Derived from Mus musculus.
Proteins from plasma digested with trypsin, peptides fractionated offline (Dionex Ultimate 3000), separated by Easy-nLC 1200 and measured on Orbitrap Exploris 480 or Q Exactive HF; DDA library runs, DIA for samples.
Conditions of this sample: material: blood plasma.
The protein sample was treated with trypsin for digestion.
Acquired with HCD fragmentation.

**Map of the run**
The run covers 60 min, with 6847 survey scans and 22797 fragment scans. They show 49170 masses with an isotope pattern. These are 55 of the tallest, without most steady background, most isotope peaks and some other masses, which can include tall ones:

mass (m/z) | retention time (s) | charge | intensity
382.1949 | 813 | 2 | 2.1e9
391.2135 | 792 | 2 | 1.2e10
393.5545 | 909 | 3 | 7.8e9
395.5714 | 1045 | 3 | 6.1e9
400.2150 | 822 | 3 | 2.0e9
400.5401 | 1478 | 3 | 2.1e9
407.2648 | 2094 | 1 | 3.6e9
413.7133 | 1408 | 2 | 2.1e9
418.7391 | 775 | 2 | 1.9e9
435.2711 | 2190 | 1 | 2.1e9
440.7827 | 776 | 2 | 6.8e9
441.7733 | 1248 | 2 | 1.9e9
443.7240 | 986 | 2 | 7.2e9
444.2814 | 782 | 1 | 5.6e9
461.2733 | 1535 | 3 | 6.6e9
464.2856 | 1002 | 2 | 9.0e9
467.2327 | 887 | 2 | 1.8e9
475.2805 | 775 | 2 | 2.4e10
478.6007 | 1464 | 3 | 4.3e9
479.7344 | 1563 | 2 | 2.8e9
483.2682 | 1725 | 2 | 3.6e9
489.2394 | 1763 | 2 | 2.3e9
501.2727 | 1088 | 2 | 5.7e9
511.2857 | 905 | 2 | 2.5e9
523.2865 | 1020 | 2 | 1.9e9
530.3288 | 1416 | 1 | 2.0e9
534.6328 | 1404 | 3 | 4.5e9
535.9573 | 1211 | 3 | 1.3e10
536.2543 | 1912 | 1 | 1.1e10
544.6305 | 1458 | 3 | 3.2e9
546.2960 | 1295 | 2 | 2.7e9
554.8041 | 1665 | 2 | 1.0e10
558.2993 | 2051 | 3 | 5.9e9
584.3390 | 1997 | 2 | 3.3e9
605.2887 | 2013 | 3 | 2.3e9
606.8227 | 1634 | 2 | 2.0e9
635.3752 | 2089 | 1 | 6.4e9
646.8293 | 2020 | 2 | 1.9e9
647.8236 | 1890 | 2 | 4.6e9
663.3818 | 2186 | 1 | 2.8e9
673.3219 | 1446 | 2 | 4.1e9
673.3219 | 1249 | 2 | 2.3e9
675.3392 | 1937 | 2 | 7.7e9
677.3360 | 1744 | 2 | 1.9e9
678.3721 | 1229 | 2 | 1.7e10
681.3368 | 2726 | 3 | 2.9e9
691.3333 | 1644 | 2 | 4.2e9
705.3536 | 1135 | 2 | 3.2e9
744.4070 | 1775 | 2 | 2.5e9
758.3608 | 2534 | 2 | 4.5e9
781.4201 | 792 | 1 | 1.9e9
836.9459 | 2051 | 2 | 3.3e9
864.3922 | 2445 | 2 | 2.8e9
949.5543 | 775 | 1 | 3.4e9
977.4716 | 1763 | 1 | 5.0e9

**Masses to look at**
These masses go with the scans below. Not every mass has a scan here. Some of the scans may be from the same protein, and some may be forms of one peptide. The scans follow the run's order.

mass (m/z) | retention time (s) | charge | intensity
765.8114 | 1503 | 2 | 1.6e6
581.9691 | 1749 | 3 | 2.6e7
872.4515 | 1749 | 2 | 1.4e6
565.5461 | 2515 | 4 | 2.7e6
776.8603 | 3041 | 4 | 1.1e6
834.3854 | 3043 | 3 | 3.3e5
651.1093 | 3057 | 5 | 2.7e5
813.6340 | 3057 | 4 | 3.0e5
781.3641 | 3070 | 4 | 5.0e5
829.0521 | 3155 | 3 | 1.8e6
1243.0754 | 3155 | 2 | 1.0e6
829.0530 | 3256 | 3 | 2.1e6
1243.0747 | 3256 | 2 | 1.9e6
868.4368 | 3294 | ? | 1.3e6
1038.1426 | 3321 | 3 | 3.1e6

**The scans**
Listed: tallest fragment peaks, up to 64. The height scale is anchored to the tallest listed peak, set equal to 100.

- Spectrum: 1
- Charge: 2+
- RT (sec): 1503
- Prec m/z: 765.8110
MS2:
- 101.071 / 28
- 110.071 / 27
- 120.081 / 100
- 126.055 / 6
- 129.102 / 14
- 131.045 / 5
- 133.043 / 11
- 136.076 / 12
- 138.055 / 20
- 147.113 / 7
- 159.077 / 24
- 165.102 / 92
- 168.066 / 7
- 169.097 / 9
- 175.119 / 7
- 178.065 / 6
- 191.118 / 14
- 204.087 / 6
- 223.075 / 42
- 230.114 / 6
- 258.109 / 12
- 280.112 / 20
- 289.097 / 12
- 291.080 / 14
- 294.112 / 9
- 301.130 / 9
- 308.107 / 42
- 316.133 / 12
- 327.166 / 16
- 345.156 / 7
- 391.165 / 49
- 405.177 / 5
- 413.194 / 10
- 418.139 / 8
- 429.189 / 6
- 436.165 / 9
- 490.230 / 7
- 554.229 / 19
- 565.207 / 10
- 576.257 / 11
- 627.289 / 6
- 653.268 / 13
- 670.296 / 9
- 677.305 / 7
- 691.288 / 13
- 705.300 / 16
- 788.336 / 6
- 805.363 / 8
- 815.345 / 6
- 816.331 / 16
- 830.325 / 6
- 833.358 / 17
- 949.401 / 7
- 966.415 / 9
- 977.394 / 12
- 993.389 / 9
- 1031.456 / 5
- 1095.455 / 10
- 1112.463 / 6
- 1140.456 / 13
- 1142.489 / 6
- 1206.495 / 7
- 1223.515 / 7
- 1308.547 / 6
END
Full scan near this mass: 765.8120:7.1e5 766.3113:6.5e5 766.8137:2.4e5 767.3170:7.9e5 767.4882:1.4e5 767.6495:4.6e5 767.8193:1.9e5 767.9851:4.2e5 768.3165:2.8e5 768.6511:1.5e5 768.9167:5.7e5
Peak annotations: [(101.071, "imm. Q"), (110.071, "imm. H"), (120.081, "imm. F"), (133.043, "imm. C(cam)"), (136.076, "imm. Y"), (159.077, "y2-CH4SO"), (169.097, "internal PA"), (223.075, "y2"), (230.114, "y3-CH4SO"), (258.109, "internal QE"), (280.112, "a2"), (289.097, "internal C(cam)Q"), (294.112, "y3"), (301.130, "internal HY"), (308.107, "b2"), (316.133, "internal PAM(ox)"), (327.166, "y4-CH4SO"), (391.165, "y4"), (405.177, "internal QEF"), (413.194, "internal FQH"), (418.139, "internal C(cam)QE"), (429.189, "internal QHY"), (436.165, "b3"), (490.230, "y5-CH4SO"), (554.229, "y5"), (565.207, "b4"), (576.257, "internal FQHY"), (627.289, "y6-CH4SO"), (691.288, "y6"), (949.401, "a7"), (966.415, "y8"), (977.394, "b7"), (1031.456, "y9-CH4SO"), (1095.455, "y9"), (1112.463, "a8"), (1140.456, "b8"), (1206.495, "y10-NH3"), (1223.515, "y10"), (1308.547, "b10")]
Possible sequences:
- FC(cam)QEFQHYPAM(ox)G (99%)

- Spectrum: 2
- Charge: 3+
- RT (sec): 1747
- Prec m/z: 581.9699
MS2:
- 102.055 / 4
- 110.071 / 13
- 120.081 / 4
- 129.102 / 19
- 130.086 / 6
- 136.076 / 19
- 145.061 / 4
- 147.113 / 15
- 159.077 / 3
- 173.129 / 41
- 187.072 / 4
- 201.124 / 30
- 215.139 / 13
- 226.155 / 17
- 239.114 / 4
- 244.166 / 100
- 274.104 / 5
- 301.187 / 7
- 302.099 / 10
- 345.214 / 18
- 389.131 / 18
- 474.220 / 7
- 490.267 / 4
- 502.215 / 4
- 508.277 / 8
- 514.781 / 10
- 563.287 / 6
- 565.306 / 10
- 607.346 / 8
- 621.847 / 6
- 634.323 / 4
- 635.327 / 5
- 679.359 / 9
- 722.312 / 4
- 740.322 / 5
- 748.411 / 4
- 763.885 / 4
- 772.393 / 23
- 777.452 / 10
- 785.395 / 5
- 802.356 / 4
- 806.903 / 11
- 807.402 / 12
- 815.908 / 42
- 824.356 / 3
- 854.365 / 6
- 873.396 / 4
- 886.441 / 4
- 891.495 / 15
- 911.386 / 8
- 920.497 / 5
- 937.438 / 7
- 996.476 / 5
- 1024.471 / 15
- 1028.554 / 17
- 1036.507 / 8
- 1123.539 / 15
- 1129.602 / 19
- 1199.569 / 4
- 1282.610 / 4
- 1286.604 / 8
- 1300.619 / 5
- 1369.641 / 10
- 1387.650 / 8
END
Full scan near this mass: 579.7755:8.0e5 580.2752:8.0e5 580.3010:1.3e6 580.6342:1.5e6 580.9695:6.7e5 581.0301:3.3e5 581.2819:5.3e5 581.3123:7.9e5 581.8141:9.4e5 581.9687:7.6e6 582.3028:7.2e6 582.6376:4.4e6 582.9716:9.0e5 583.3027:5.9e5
Peak annotations: [(102.055, "imm. E"), (110.071, "imm. H"), (129.102, "y1-H2O"), (130.086, "y1-NH3"), (136.076, "imm. Y"), (145.061, "internal SG"), (147.113, "y1"), (159.077, "internal GE-CO"), (173.129, "a2"), (187.072, "internal GE"), (201.124, "b2"), (215.139, "internal IT"), (226.155, "y2-H2O"), (239.114, "internal TH"), (244.166, "y2"), (274.104, "internal SGE"), (302.099, "internal GED"), (345.214, "y3"), (389.131, "internal SGED"), (474.220, "a5"), (490.267, "y4-H2O"), (502.215, "b5"), (508.277, "y4"), (514.781, "y9++"), (565.306, "y10++"), (607.346, "y5"), (621.847, "y11++"), (679.359, "y12++"), (763.885, "y14-NH3++"), (772.393, "y14++"), (777.452, "y7"), (806.903, "y15-H2O++"), (807.402, "y15-NH3++"), (815.908, "y15++"), (891.495, "y8"), (996.476, "a10"), (1024.471, "b10"), (1028.554, "y9"), (1129.602, "y10")]
Possible sequences:
- ISGEDITHNGIVYTPK (99%)

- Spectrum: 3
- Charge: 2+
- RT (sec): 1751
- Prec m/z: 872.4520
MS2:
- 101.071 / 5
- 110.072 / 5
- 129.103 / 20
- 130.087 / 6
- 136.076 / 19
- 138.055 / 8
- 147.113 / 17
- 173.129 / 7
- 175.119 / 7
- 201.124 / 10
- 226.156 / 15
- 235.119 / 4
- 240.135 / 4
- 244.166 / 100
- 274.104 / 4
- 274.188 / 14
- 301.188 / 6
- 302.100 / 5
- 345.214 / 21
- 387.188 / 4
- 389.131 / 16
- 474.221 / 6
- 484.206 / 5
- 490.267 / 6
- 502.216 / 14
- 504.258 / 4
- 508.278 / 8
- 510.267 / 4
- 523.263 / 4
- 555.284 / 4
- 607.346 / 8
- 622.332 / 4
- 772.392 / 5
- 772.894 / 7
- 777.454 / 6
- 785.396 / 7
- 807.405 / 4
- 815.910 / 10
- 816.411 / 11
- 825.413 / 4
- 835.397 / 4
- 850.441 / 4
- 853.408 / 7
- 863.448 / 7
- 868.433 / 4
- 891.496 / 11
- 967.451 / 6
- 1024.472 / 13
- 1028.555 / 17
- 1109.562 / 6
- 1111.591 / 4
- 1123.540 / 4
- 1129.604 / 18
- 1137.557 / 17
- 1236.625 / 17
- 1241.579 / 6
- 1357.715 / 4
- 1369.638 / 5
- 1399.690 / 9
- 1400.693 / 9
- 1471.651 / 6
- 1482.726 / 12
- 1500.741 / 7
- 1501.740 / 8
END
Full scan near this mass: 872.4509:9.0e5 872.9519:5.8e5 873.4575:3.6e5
Same neutral mass as scan 2, at another charge and at about the same time. Recurring here: that scan's y4, y5, y7, y8, y9, y10, y14++ and y15++.
Peak annotations: [(110.072, "imm. H"), (129.103, "y1-H2O"), (130.087, "y1-NH3"), (136.076, "imm. Y"), (147.113, "y1"), (173.129, "a2"), (201.124, "b2"), (226.156, "y2-H2O"), (240.135, "b3-H2O"), (244.166, "y2"), (274.104, "internal SGE"), (302.100, "internal GED"), (345.214, "y3"), (387.188, "b4"), (389.131, "internal SGED"), (474.221, "a5"), (484.206, "b5-H2O"), (490.267, "y4-H2O"), (502.216, "b5"), (508.278, "y4"), (607.346, "y5"), (772.392, "y14++"), (772.894, "y14++ iso1"), (777.454, "y7"), (815.910, "y15++"), (816.411, "y15++ iso1"), (825.413, "a8"), (835.397, "b8-H2O"), (853.408, "b8"), (863.448, "precursor-H2O++"), (891.496, "y8"), (967.451, "b9"), (1024.472, "b10"), (1028.555, "y9"), (1109.562, "a11"), (1111.591, "y10-H2O"), (1129.604, "y10"), (1137.557, "b11"), (1236.625, "b12"), (1357.715, "y12"), (1399.690, "b13"), (1400.693, "b13 iso1"), (1482.726, "b14-H2O"), (1500.741, "b14"), (1501.740, "b14 iso1")]
Possible sequences:
- ISGEDITHNGIVYTPK (99%)

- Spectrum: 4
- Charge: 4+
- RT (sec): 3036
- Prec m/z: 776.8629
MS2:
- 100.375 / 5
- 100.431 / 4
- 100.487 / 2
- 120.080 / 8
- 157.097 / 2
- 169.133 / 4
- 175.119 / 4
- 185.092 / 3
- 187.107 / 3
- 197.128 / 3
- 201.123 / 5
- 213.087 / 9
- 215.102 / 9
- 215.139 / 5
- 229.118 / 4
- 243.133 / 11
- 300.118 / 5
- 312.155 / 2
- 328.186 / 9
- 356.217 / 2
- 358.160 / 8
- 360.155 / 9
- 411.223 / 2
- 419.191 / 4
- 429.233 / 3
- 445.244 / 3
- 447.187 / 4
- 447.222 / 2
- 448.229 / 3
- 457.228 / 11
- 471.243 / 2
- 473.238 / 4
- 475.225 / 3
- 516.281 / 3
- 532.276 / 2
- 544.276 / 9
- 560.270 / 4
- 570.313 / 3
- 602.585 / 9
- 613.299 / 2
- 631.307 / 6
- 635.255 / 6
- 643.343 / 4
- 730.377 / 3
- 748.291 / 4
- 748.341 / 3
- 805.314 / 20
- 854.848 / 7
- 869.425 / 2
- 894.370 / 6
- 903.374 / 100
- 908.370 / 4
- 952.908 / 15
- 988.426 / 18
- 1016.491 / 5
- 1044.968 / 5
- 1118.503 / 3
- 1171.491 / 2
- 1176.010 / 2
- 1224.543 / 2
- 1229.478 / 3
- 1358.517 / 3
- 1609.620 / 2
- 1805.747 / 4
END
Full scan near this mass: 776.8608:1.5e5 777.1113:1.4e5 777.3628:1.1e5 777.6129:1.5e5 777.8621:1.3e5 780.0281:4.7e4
Peak annotations: [(120.080, "imm. F"), (157.097, "internal VG"), (169.133, "internal VP-CO"), (175.119, "y1"), (185.092, "internal SP"), (187.107, "a2"), (197.128, "internal VP"), (201.123, "internal IS"), (213.087, "internal PD"), (215.102, "b2"), (215.139, "internal LE-CO"), (229.118, "internal DL"), (243.133, "internal LE"), (300.118, "internal SPD"), (328.186, "b3"), (356.217, "internal LEI"), (358.160, "internal DLE"), (360.155, "internal PDF"), (429.233, "a4"), (447.187, "internal SPDF"), (447.222, "internal DFLA"), (448.229, "internal PVGGH"), (457.228, "b4"), (471.243, "internal DLEI"), (473.238, "internal PDFL"), (475.225, "y4"), (544.276, "internal PDFLA"), (570.313, "b5"), (602.585, "y16+++"), (635.255, "y5"), (643.343, "internal PDFLAV"), (748.291, "y12++"), (748.341, "y6"), (805.314, "y14++"), (854.848, "y15++"), (869.425, "b8"), (894.370, "y16-H2O++"), (903.374, "y16++"), (908.370, "y7"), (952.908, "y17++"), (988.426, "y18++"), (1016.491, "b9"), (1044.968, "y19++"), (1118.503, "y20++"), (1176.010, "y21++"), (1224.543, "y22++"), (1229.478, "y10"), (1358.517, "y11"), (1609.620, "y14"), (1805.747, "y16")]
Possible sequences:
- VDLEISPDFLAVPVGGHEN(-nh3)SHC(cam)IC(cam)GNER (70%)
- something unlisted (30%)

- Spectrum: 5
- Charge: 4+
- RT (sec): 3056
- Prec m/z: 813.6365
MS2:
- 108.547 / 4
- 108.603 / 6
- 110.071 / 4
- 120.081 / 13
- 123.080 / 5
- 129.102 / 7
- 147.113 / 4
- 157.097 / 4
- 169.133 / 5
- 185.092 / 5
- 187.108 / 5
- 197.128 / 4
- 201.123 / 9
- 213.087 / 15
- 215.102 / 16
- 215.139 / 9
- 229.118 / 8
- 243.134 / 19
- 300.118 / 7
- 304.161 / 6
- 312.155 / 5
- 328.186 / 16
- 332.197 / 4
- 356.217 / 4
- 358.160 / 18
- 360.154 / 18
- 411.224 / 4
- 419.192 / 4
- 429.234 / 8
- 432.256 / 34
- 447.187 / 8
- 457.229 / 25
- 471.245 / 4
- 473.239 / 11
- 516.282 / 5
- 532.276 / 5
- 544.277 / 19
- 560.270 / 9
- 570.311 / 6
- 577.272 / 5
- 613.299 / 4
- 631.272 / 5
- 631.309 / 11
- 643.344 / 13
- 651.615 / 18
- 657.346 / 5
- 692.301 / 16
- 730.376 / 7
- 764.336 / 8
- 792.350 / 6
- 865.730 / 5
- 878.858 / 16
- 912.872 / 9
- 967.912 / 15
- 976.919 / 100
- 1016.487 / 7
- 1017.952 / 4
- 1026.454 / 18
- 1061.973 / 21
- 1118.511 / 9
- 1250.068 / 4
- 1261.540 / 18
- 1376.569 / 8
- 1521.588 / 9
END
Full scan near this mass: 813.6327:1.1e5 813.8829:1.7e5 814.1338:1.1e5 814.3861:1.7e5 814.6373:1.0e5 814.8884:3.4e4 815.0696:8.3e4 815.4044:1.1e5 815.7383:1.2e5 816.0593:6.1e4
Peak annotations: [(110.071, "imm. H"), (120.081, "imm. F"), (129.102, "y1-H2O"), (147.113, "y1"), (187.108, "a2"), (215.102, "b2"), (300.118, "internal SPD"), (328.186, "b3"), (332.197, "internal FLA"), (356.217, "internal LEI"), (358.160, "internal DLE"), (360.154, "internal PDF"), (429.234, "a4"), (432.256, "y3"), (447.187, "internal SPDF"), (457.229, "b4"), (471.245, "internal DLEI"), (473.239, "internal PDFL"), (544.277, "internal PDFLA"), (570.311, "b5"), (577.272, "internal PVGGHE"), (631.272, "y10++"), (643.344, "internal PDFLAV"), (657.346, "b6"), (764.336, "y6"), (967.912, "y17-NH3++"), (1016.487, "b9"), (1261.540, "y10")]
Possible sequences:
- VDLEISPDFLAVPVGGHENSHC(cam)IC(cam)GN(deam)ERK picked at isotope +1 (85%)
- something unlisted (15%)

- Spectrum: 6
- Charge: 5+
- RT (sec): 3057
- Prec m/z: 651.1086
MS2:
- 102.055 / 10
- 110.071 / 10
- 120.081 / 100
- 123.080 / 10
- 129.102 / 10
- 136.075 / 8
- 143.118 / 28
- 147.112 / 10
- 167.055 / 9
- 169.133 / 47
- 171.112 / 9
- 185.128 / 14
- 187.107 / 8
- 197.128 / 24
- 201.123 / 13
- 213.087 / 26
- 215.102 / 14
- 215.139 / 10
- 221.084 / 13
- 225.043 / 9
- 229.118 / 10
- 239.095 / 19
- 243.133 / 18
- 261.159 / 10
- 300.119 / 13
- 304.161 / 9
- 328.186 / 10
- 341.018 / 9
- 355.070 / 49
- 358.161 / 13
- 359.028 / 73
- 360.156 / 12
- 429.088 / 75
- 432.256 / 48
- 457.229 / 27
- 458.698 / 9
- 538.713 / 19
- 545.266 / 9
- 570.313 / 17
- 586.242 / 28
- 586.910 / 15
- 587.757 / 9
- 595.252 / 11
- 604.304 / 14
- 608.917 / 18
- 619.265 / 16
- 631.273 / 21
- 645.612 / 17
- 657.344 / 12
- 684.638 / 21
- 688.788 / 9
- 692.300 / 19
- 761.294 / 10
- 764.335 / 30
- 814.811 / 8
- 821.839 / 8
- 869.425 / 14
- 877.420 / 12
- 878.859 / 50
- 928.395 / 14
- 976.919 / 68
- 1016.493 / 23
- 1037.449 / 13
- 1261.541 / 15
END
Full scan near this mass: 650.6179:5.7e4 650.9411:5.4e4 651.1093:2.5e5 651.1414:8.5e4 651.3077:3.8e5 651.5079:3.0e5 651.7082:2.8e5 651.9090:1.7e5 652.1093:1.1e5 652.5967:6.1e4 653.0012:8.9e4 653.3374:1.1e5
Peak annotations: [(102.055, "imm. E"), (110.071, "imm. H"), (120.081, "imm. F"), (129.102, "y1-H2O"), (147.112, "y1"), (187.107, "a2"), (215.102, "b2"), (300.119, "internal SPD"), (328.186, "b3"), (358.161, "internal DLE"), (360.156, "internal PDF"), (432.256, "y3"), (457.229, "b4"), (570.313, "b5"), (587.757, "y9++"), (604.304, "y5"), (631.273, "y10++"), (657.344, "b6"), (764.335, "y6"), (869.425, "b8"), (877.420, "y7"), (1016.493, "b9"), (1037.449, "y8"), (1261.541, "y10")]
Possible sequences:
- VDLEISPDFLAVPVGGHENSHC(cam)IC(cam)GN(deam)ERK picked at isotope +1 (80%)
- something unlisted (20%)

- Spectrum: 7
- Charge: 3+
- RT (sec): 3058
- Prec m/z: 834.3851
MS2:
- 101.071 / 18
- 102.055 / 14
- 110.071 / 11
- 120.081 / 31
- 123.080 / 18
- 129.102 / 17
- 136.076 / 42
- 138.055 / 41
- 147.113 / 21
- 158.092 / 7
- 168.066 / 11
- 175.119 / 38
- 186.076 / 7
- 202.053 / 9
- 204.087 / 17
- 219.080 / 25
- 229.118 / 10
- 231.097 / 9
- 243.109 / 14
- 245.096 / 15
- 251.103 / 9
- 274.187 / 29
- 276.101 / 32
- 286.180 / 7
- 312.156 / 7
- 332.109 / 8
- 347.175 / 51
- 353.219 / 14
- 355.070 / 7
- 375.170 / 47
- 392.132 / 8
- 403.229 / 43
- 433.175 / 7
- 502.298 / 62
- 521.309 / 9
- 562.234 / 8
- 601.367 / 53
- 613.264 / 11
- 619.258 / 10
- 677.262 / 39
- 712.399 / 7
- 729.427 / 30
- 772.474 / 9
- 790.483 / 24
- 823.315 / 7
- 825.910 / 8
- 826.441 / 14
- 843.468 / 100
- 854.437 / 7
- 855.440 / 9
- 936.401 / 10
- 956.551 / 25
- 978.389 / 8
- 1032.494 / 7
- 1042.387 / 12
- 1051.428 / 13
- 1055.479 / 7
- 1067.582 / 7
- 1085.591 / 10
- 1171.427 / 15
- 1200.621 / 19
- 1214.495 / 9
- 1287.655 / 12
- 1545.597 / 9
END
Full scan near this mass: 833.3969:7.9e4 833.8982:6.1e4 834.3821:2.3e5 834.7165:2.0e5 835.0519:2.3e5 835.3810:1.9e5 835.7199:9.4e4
Peak annotations: [(101.071, "imm. Q"), (102.055, "imm. E"), (136.076, "imm. Y"), (158.092, "y1-NH3"), (175.119, "y1"), (219.080, "b2"), (229.118, "internal LD"), (243.109, "internal NQ"), (251.103, "internal YS"), (274.187, "y2"), (276.101, "b3"), (332.109, "internal SDE"), (347.175, "a4"), (375.170, "b4"), (392.132, "internal PMM(diox)"), (403.229, "y3"), (502.298, "y4"), (562.234, "internal PMM(diox)GL"), (601.367, "y5"), (677.262, "internal PMM(diox)GLD"), (712.399, "y6-NH3"), (729.427, "y6"), (823.315, "b8"), (826.441, "y7-NH3"), (843.468, "y7"), (936.401, "b9"), (956.551, "y8"), (1051.428, "b10"), (1055.479, "y18-NH3++"), (1067.582, "y9-H2O"), (1085.591, "y9"), (1200.621, "y10"), (1214.495, "b11"), (1287.655, "y11"), (1545.597, "b14")]
Possible sequences:
- AM(ox)GVPMM(diox)GLDYSDEINQVVEVR (45%)
- AM(ox)GVPM(diox)MGLDYSDEINQVVEVR (40%)

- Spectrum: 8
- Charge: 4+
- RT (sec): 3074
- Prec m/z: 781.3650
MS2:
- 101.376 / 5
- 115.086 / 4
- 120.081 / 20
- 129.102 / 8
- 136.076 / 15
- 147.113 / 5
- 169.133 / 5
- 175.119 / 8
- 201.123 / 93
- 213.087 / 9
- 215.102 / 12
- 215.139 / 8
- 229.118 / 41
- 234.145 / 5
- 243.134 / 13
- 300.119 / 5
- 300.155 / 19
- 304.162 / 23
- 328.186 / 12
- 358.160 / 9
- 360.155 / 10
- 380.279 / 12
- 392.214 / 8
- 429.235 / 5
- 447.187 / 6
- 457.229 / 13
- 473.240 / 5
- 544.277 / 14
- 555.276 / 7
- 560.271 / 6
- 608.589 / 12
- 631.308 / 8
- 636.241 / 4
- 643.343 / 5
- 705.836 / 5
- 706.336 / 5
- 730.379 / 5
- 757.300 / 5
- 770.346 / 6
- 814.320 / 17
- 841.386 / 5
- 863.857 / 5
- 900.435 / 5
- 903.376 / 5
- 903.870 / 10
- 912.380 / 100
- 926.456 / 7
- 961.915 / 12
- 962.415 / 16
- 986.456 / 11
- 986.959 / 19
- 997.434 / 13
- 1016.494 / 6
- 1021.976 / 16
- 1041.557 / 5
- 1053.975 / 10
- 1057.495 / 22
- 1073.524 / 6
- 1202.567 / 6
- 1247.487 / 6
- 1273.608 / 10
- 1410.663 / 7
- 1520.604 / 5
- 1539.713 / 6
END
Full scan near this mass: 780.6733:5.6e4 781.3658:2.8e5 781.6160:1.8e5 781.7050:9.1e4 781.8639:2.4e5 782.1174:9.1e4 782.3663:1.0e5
Peak annotations: [(120.081, "imm. F"), (175.119, "y1"), (215.102, "b2"), (300.119, "internal SPD"), (304.162, "y2"), (328.186, "b3"), (358.160, "internal DLE"), (360.155, "internal PDF"), (429.235, "a4"), (447.187, "internal SPDF"), (457.229, "b4"), (473.240, "internal PDFL"), (544.277, "internal PDFLA"), (608.589, "y16+++"), (636.241, "y5"), (643.343, "internal PDFLAV"), (757.300, "y12++"), (814.320, "y14++"), (863.857, "y15++"), (903.376, "y16-H2O++"), (903.870, "y16-NH3++"), (912.380, "y16++"), (961.915, "y17++"), (962.415, "y17++ iso1"), (997.434, "y18++"), (1016.494, "b9"), (1053.975, "y19++"), (1247.487, "y10")]
Possible sequences:
- VDLEISPDFLAVPVGGHENSHC(cam)IC(cam)GN(deam)ER (98%)

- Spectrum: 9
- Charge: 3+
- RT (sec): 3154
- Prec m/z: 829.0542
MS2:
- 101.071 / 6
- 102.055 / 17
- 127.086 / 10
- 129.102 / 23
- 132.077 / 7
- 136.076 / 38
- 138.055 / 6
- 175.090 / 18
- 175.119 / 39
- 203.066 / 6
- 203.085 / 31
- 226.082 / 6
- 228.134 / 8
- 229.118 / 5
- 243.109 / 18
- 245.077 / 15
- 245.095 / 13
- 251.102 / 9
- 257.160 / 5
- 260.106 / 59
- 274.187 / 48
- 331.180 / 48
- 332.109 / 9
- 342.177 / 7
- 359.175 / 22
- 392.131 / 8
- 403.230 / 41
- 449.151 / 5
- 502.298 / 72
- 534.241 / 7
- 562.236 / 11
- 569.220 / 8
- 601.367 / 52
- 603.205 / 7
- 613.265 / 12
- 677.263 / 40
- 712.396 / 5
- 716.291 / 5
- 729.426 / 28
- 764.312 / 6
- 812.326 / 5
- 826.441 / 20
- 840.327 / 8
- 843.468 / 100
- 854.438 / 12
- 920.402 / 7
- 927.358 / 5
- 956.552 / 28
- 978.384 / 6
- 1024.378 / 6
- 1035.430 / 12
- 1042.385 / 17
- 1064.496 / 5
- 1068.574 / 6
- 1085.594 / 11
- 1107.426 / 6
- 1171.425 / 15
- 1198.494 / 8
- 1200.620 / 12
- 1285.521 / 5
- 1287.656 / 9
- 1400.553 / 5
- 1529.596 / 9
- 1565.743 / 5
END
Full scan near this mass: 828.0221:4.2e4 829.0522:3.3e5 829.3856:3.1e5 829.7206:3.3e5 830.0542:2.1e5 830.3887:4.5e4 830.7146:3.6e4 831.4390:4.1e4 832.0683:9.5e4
Peak annotations: [(101.071, "imm. Q"), (102.055, "imm. E"), (136.076, "imm. Y"), (175.090, "a2"), (175.119, "y1"), (203.066, "internal SD"), (203.085, "b2"), (228.134, "internal IN"), (229.118, "internal LD"), (243.109, "internal NQ"), (245.077, "internal DE"), (245.095, "internal PM(ox)"), (251.102, "internal YS"), (257.160, "y2-NH3"), (260.106, "b3"), (274.187, "y2"), (331.180, "a4"), (332.109, "internal SDE"), (342.177, "internal NQV"), (359.175, "b4"), (392.131, "internal PM(ox)M(ox)"), (403.230, "y3"), (449.151, "internal PM(ox)M(ox)G"), (502.298, "y4"), (562.236, "internal PM(ox)M(ox)GL"), (601.367, "y5"), (677.263, "internal PM(ox)M(ox)GLD"), (712.396, "y6-NH3"), (729.426, "y6"), (826.441, "y7-NH3"), (843.468, "y7"), (920.402, "b9"), (956.552, "y8"), (1035.430, "b10"), (1068.574, "y9-NH3"), (1085.594, "y9"), (1198.494, "b11"), (1200.620, "y10"), (1285.521, "b12"), (1287.656, "y11"), (1400.553, "b13"), (1529.596, "b14"), (1565.743, "y13")]
Possible sequences:
- AMGVPM(ox)M(ox)GLDYSDEINQVVEVR (99%)

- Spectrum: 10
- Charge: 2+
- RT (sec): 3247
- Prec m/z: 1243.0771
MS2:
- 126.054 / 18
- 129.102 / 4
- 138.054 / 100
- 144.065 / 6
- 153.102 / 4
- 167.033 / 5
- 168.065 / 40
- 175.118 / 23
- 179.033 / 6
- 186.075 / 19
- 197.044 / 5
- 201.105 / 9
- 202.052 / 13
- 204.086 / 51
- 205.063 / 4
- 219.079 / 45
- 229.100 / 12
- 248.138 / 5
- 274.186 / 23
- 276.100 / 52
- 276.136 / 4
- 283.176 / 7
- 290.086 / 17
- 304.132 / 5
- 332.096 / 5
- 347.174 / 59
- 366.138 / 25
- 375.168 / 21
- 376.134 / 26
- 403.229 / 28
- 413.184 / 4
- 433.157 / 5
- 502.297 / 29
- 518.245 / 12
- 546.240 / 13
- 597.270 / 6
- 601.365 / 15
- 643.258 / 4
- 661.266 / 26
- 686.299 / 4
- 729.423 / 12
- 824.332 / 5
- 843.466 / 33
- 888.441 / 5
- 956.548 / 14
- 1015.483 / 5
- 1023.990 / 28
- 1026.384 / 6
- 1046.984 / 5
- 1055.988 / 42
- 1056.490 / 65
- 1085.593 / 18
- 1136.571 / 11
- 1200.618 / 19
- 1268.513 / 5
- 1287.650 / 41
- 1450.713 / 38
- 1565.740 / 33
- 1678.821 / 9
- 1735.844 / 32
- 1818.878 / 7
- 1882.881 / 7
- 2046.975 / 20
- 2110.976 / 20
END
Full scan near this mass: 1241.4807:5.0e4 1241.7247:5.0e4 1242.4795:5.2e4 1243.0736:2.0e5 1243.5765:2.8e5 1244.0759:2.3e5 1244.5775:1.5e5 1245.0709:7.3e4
Same neutral mass as scan 9, at another charge, but 2 min later. A modification may sit on another residue here, which would move the fragments between the two sites. Shared peaks include scan 9's y5, y6, y7, y8, y9, y10, y11 and y13.
Peak annotations: [(175.118, "y1"), (201.105, "internal PM-CO"), (205.063, "internal M(ox)G"), (219.079, "b2"), (229.100, "internal PM"), (274.186, "y2"), (276.100, "b3"), (304.132, "internal M(ox)GV"), (347.174, "a4"), (375.168, "b4"), (376.134, "internal PMM(ox)"), (403.229, "y3"), (433.157, "internal PMM(ox)G"), (502.297, "y4"), (546.240, "internal PMM(ox)GL"), (601.365, "y5"), (661.266, "internal PMM(ox)GLD"), (686.299, "b7-CH4SO"), (729.423, "y6"), (843.466, "y7"), (956.548, "y8"), (1023.990, "y18-CH4SO++"), (1046.984, "y18-H2O++"), (1055.988, "y18++"), (1056.490, "y18++ iso1"), (1085.593, "y9"), (1200.618, "y10"), (1287.650, "y11"), (1450.713, "y12"), (1565.740, "y13"), (1678.821, "y14"), (1735.844, "y15"), (1818.878, "y16-CH4SO"), (1882.881, "y16"), (2046.975, "y18-CH4SO"), (2110.976, "y18")]
Possible sequences:
- AM(ox)GVPMM(ox)GLDYSDEINQVVEVR (90%)
- AM(ox)GVPM(ox)MGLDYSDEINQVVEVR (5%)

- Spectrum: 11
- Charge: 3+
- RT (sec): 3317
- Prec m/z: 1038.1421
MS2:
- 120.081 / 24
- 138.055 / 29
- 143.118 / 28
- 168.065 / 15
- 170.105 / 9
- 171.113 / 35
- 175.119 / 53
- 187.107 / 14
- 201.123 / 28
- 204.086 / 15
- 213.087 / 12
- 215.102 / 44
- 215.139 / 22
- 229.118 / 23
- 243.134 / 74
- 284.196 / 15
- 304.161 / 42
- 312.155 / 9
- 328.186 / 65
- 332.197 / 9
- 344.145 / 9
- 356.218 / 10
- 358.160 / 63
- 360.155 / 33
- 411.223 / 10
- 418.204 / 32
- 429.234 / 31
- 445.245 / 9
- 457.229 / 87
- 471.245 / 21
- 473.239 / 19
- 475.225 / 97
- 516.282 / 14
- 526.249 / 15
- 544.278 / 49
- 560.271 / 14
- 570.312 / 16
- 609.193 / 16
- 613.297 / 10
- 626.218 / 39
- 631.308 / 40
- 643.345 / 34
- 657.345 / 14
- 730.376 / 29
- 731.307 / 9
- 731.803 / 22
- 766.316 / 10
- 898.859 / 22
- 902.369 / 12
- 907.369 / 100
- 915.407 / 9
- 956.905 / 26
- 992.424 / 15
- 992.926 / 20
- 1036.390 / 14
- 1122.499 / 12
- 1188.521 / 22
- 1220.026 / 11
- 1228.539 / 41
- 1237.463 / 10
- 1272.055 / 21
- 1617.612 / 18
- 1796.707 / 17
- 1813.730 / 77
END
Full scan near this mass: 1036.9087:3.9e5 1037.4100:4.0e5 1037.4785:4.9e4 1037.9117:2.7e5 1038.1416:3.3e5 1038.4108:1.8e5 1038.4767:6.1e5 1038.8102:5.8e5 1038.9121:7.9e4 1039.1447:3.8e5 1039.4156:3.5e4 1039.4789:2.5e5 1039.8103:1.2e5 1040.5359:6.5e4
Relative to scan 8, this peptide measures about 10.03 Da lighter. Shared peaks include that scan's b2, b3, b4, y1 and y2. Shifted by that mass, divided by the ion's charge: that scan's y5 to 626.218, y10 to 1237.463, y16++ to 907.369, y17++ to 956.905, y18++ to 992.424.
Peak annotations: [(120.081, "imm. F"), (143.118, "internal AV-CO"), (171.113, "internal AV"), (175.119, "y1"), (187.107, "a2"), (201.123, "internal IS"), (213.087, "internal PD"), (215.102, "b2"), (215.139, "internal LE-CO"), (229.118, "internal DL"), (243.134, "internal LE"), (284.196, "internal LAV"), (304.161, "y2"), (328.186, "b3"), (332.197, "internal FLA"), (356.218, "internal LEI"), (358.160, "internal DLE"), (360.155, "internal PDF"), (418.204, "y3"), (429.234, "a4"), (457.229, "b4"), (471.245, "internal DLEI"), (473.239, "internal PDFL"), (475.225, "y4"), (544.278, "internal PDFLA"), (570.312, "b5"), (609.193, "y5-NH3"), (626.218, "y5"), (643.345, "internal PDFLAV"), (657.345, "b6"), (898.859, "y16-NH3++"), (907.369, "y16++"), (956.905, "y17++"), (992.424, "y18++"), (992.926, "y18++ iso1"), (1036.390, "y8"), (1122.499, "y20++"), (1220.026, "y22-NH3++"), (1228.539, "y22++"), (1237.463, "y10"), (1272.055, "y23++"), (1617.612, "y14"), (1796.707, "y16-NH3"), (1813.730, "y16")]
Possible sequences:
- VDLEISPDFLAVPVGGHENSHC(cam)IC(triox)GNER (90%)

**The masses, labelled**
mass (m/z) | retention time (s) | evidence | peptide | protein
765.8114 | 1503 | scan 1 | FC(cam)QEFQHYPAM(ox)G | Pzp
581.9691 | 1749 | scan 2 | ISGEDITHNGIVYTPK | Pzp
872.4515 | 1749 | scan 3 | ISGEDITHNGIVYTPK | Pzp
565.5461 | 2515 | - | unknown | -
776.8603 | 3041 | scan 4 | VDLEISPDFLAVPVGGHEN(-nh3)SHC(cam)IC(cam)GNER (uncertain) | Pzp, if the peptide is right
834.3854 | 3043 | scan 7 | AM(ox)GVPMM(diox)GLDYSDEINQVVEVR (site uncertain) | Pzp
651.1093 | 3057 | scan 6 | VDLEISPDFLAVPVGGHENSHC(cam)IC(cam)GN(deam)ERK picked at isotope +1 (uncertain) | Pzp, if the peptide is right
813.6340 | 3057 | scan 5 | VDLEISPDFLAVPVGGHENSHC(cam)IC(cam)GN(deam)ERK picked at isotope +1 | Pzp
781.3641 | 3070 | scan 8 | VDLEISPDFLAVPVGGHENSHC(cam)IC(cam)GN(deam)ER | Pzp
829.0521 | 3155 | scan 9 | AMGVPM(ox)M(ox)GLDYSDEINQVVEVR | Pzp
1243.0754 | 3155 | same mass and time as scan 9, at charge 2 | AMGVPM(ox)M(ox)GLDYSDEINQVVEVR | Pzp
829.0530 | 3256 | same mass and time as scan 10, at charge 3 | AM(ox)GVPMM(ox)GLDYSDEINQVVEVR (site uncertain) | Pzp
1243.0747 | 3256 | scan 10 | AM(ox)GVPMM(ox)GLDYSDEINQVVEVR (site uncertain) | Pzp
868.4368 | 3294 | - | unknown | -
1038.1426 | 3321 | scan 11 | VDLEISPDFLAVPVGGHENSHC(cam)IC(triox)GNER | Pzp

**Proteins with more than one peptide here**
- Scans 1, 2, 3, 5, 7, 8, 9, 10 and 11: 5 peptides of Pregnancy zone protein (Pzp, Q61838). These scans cover residues 643-658, 688-699, 719-740 and 838-866 of its 1495 residues. Scans 4 and 6 may belong here too.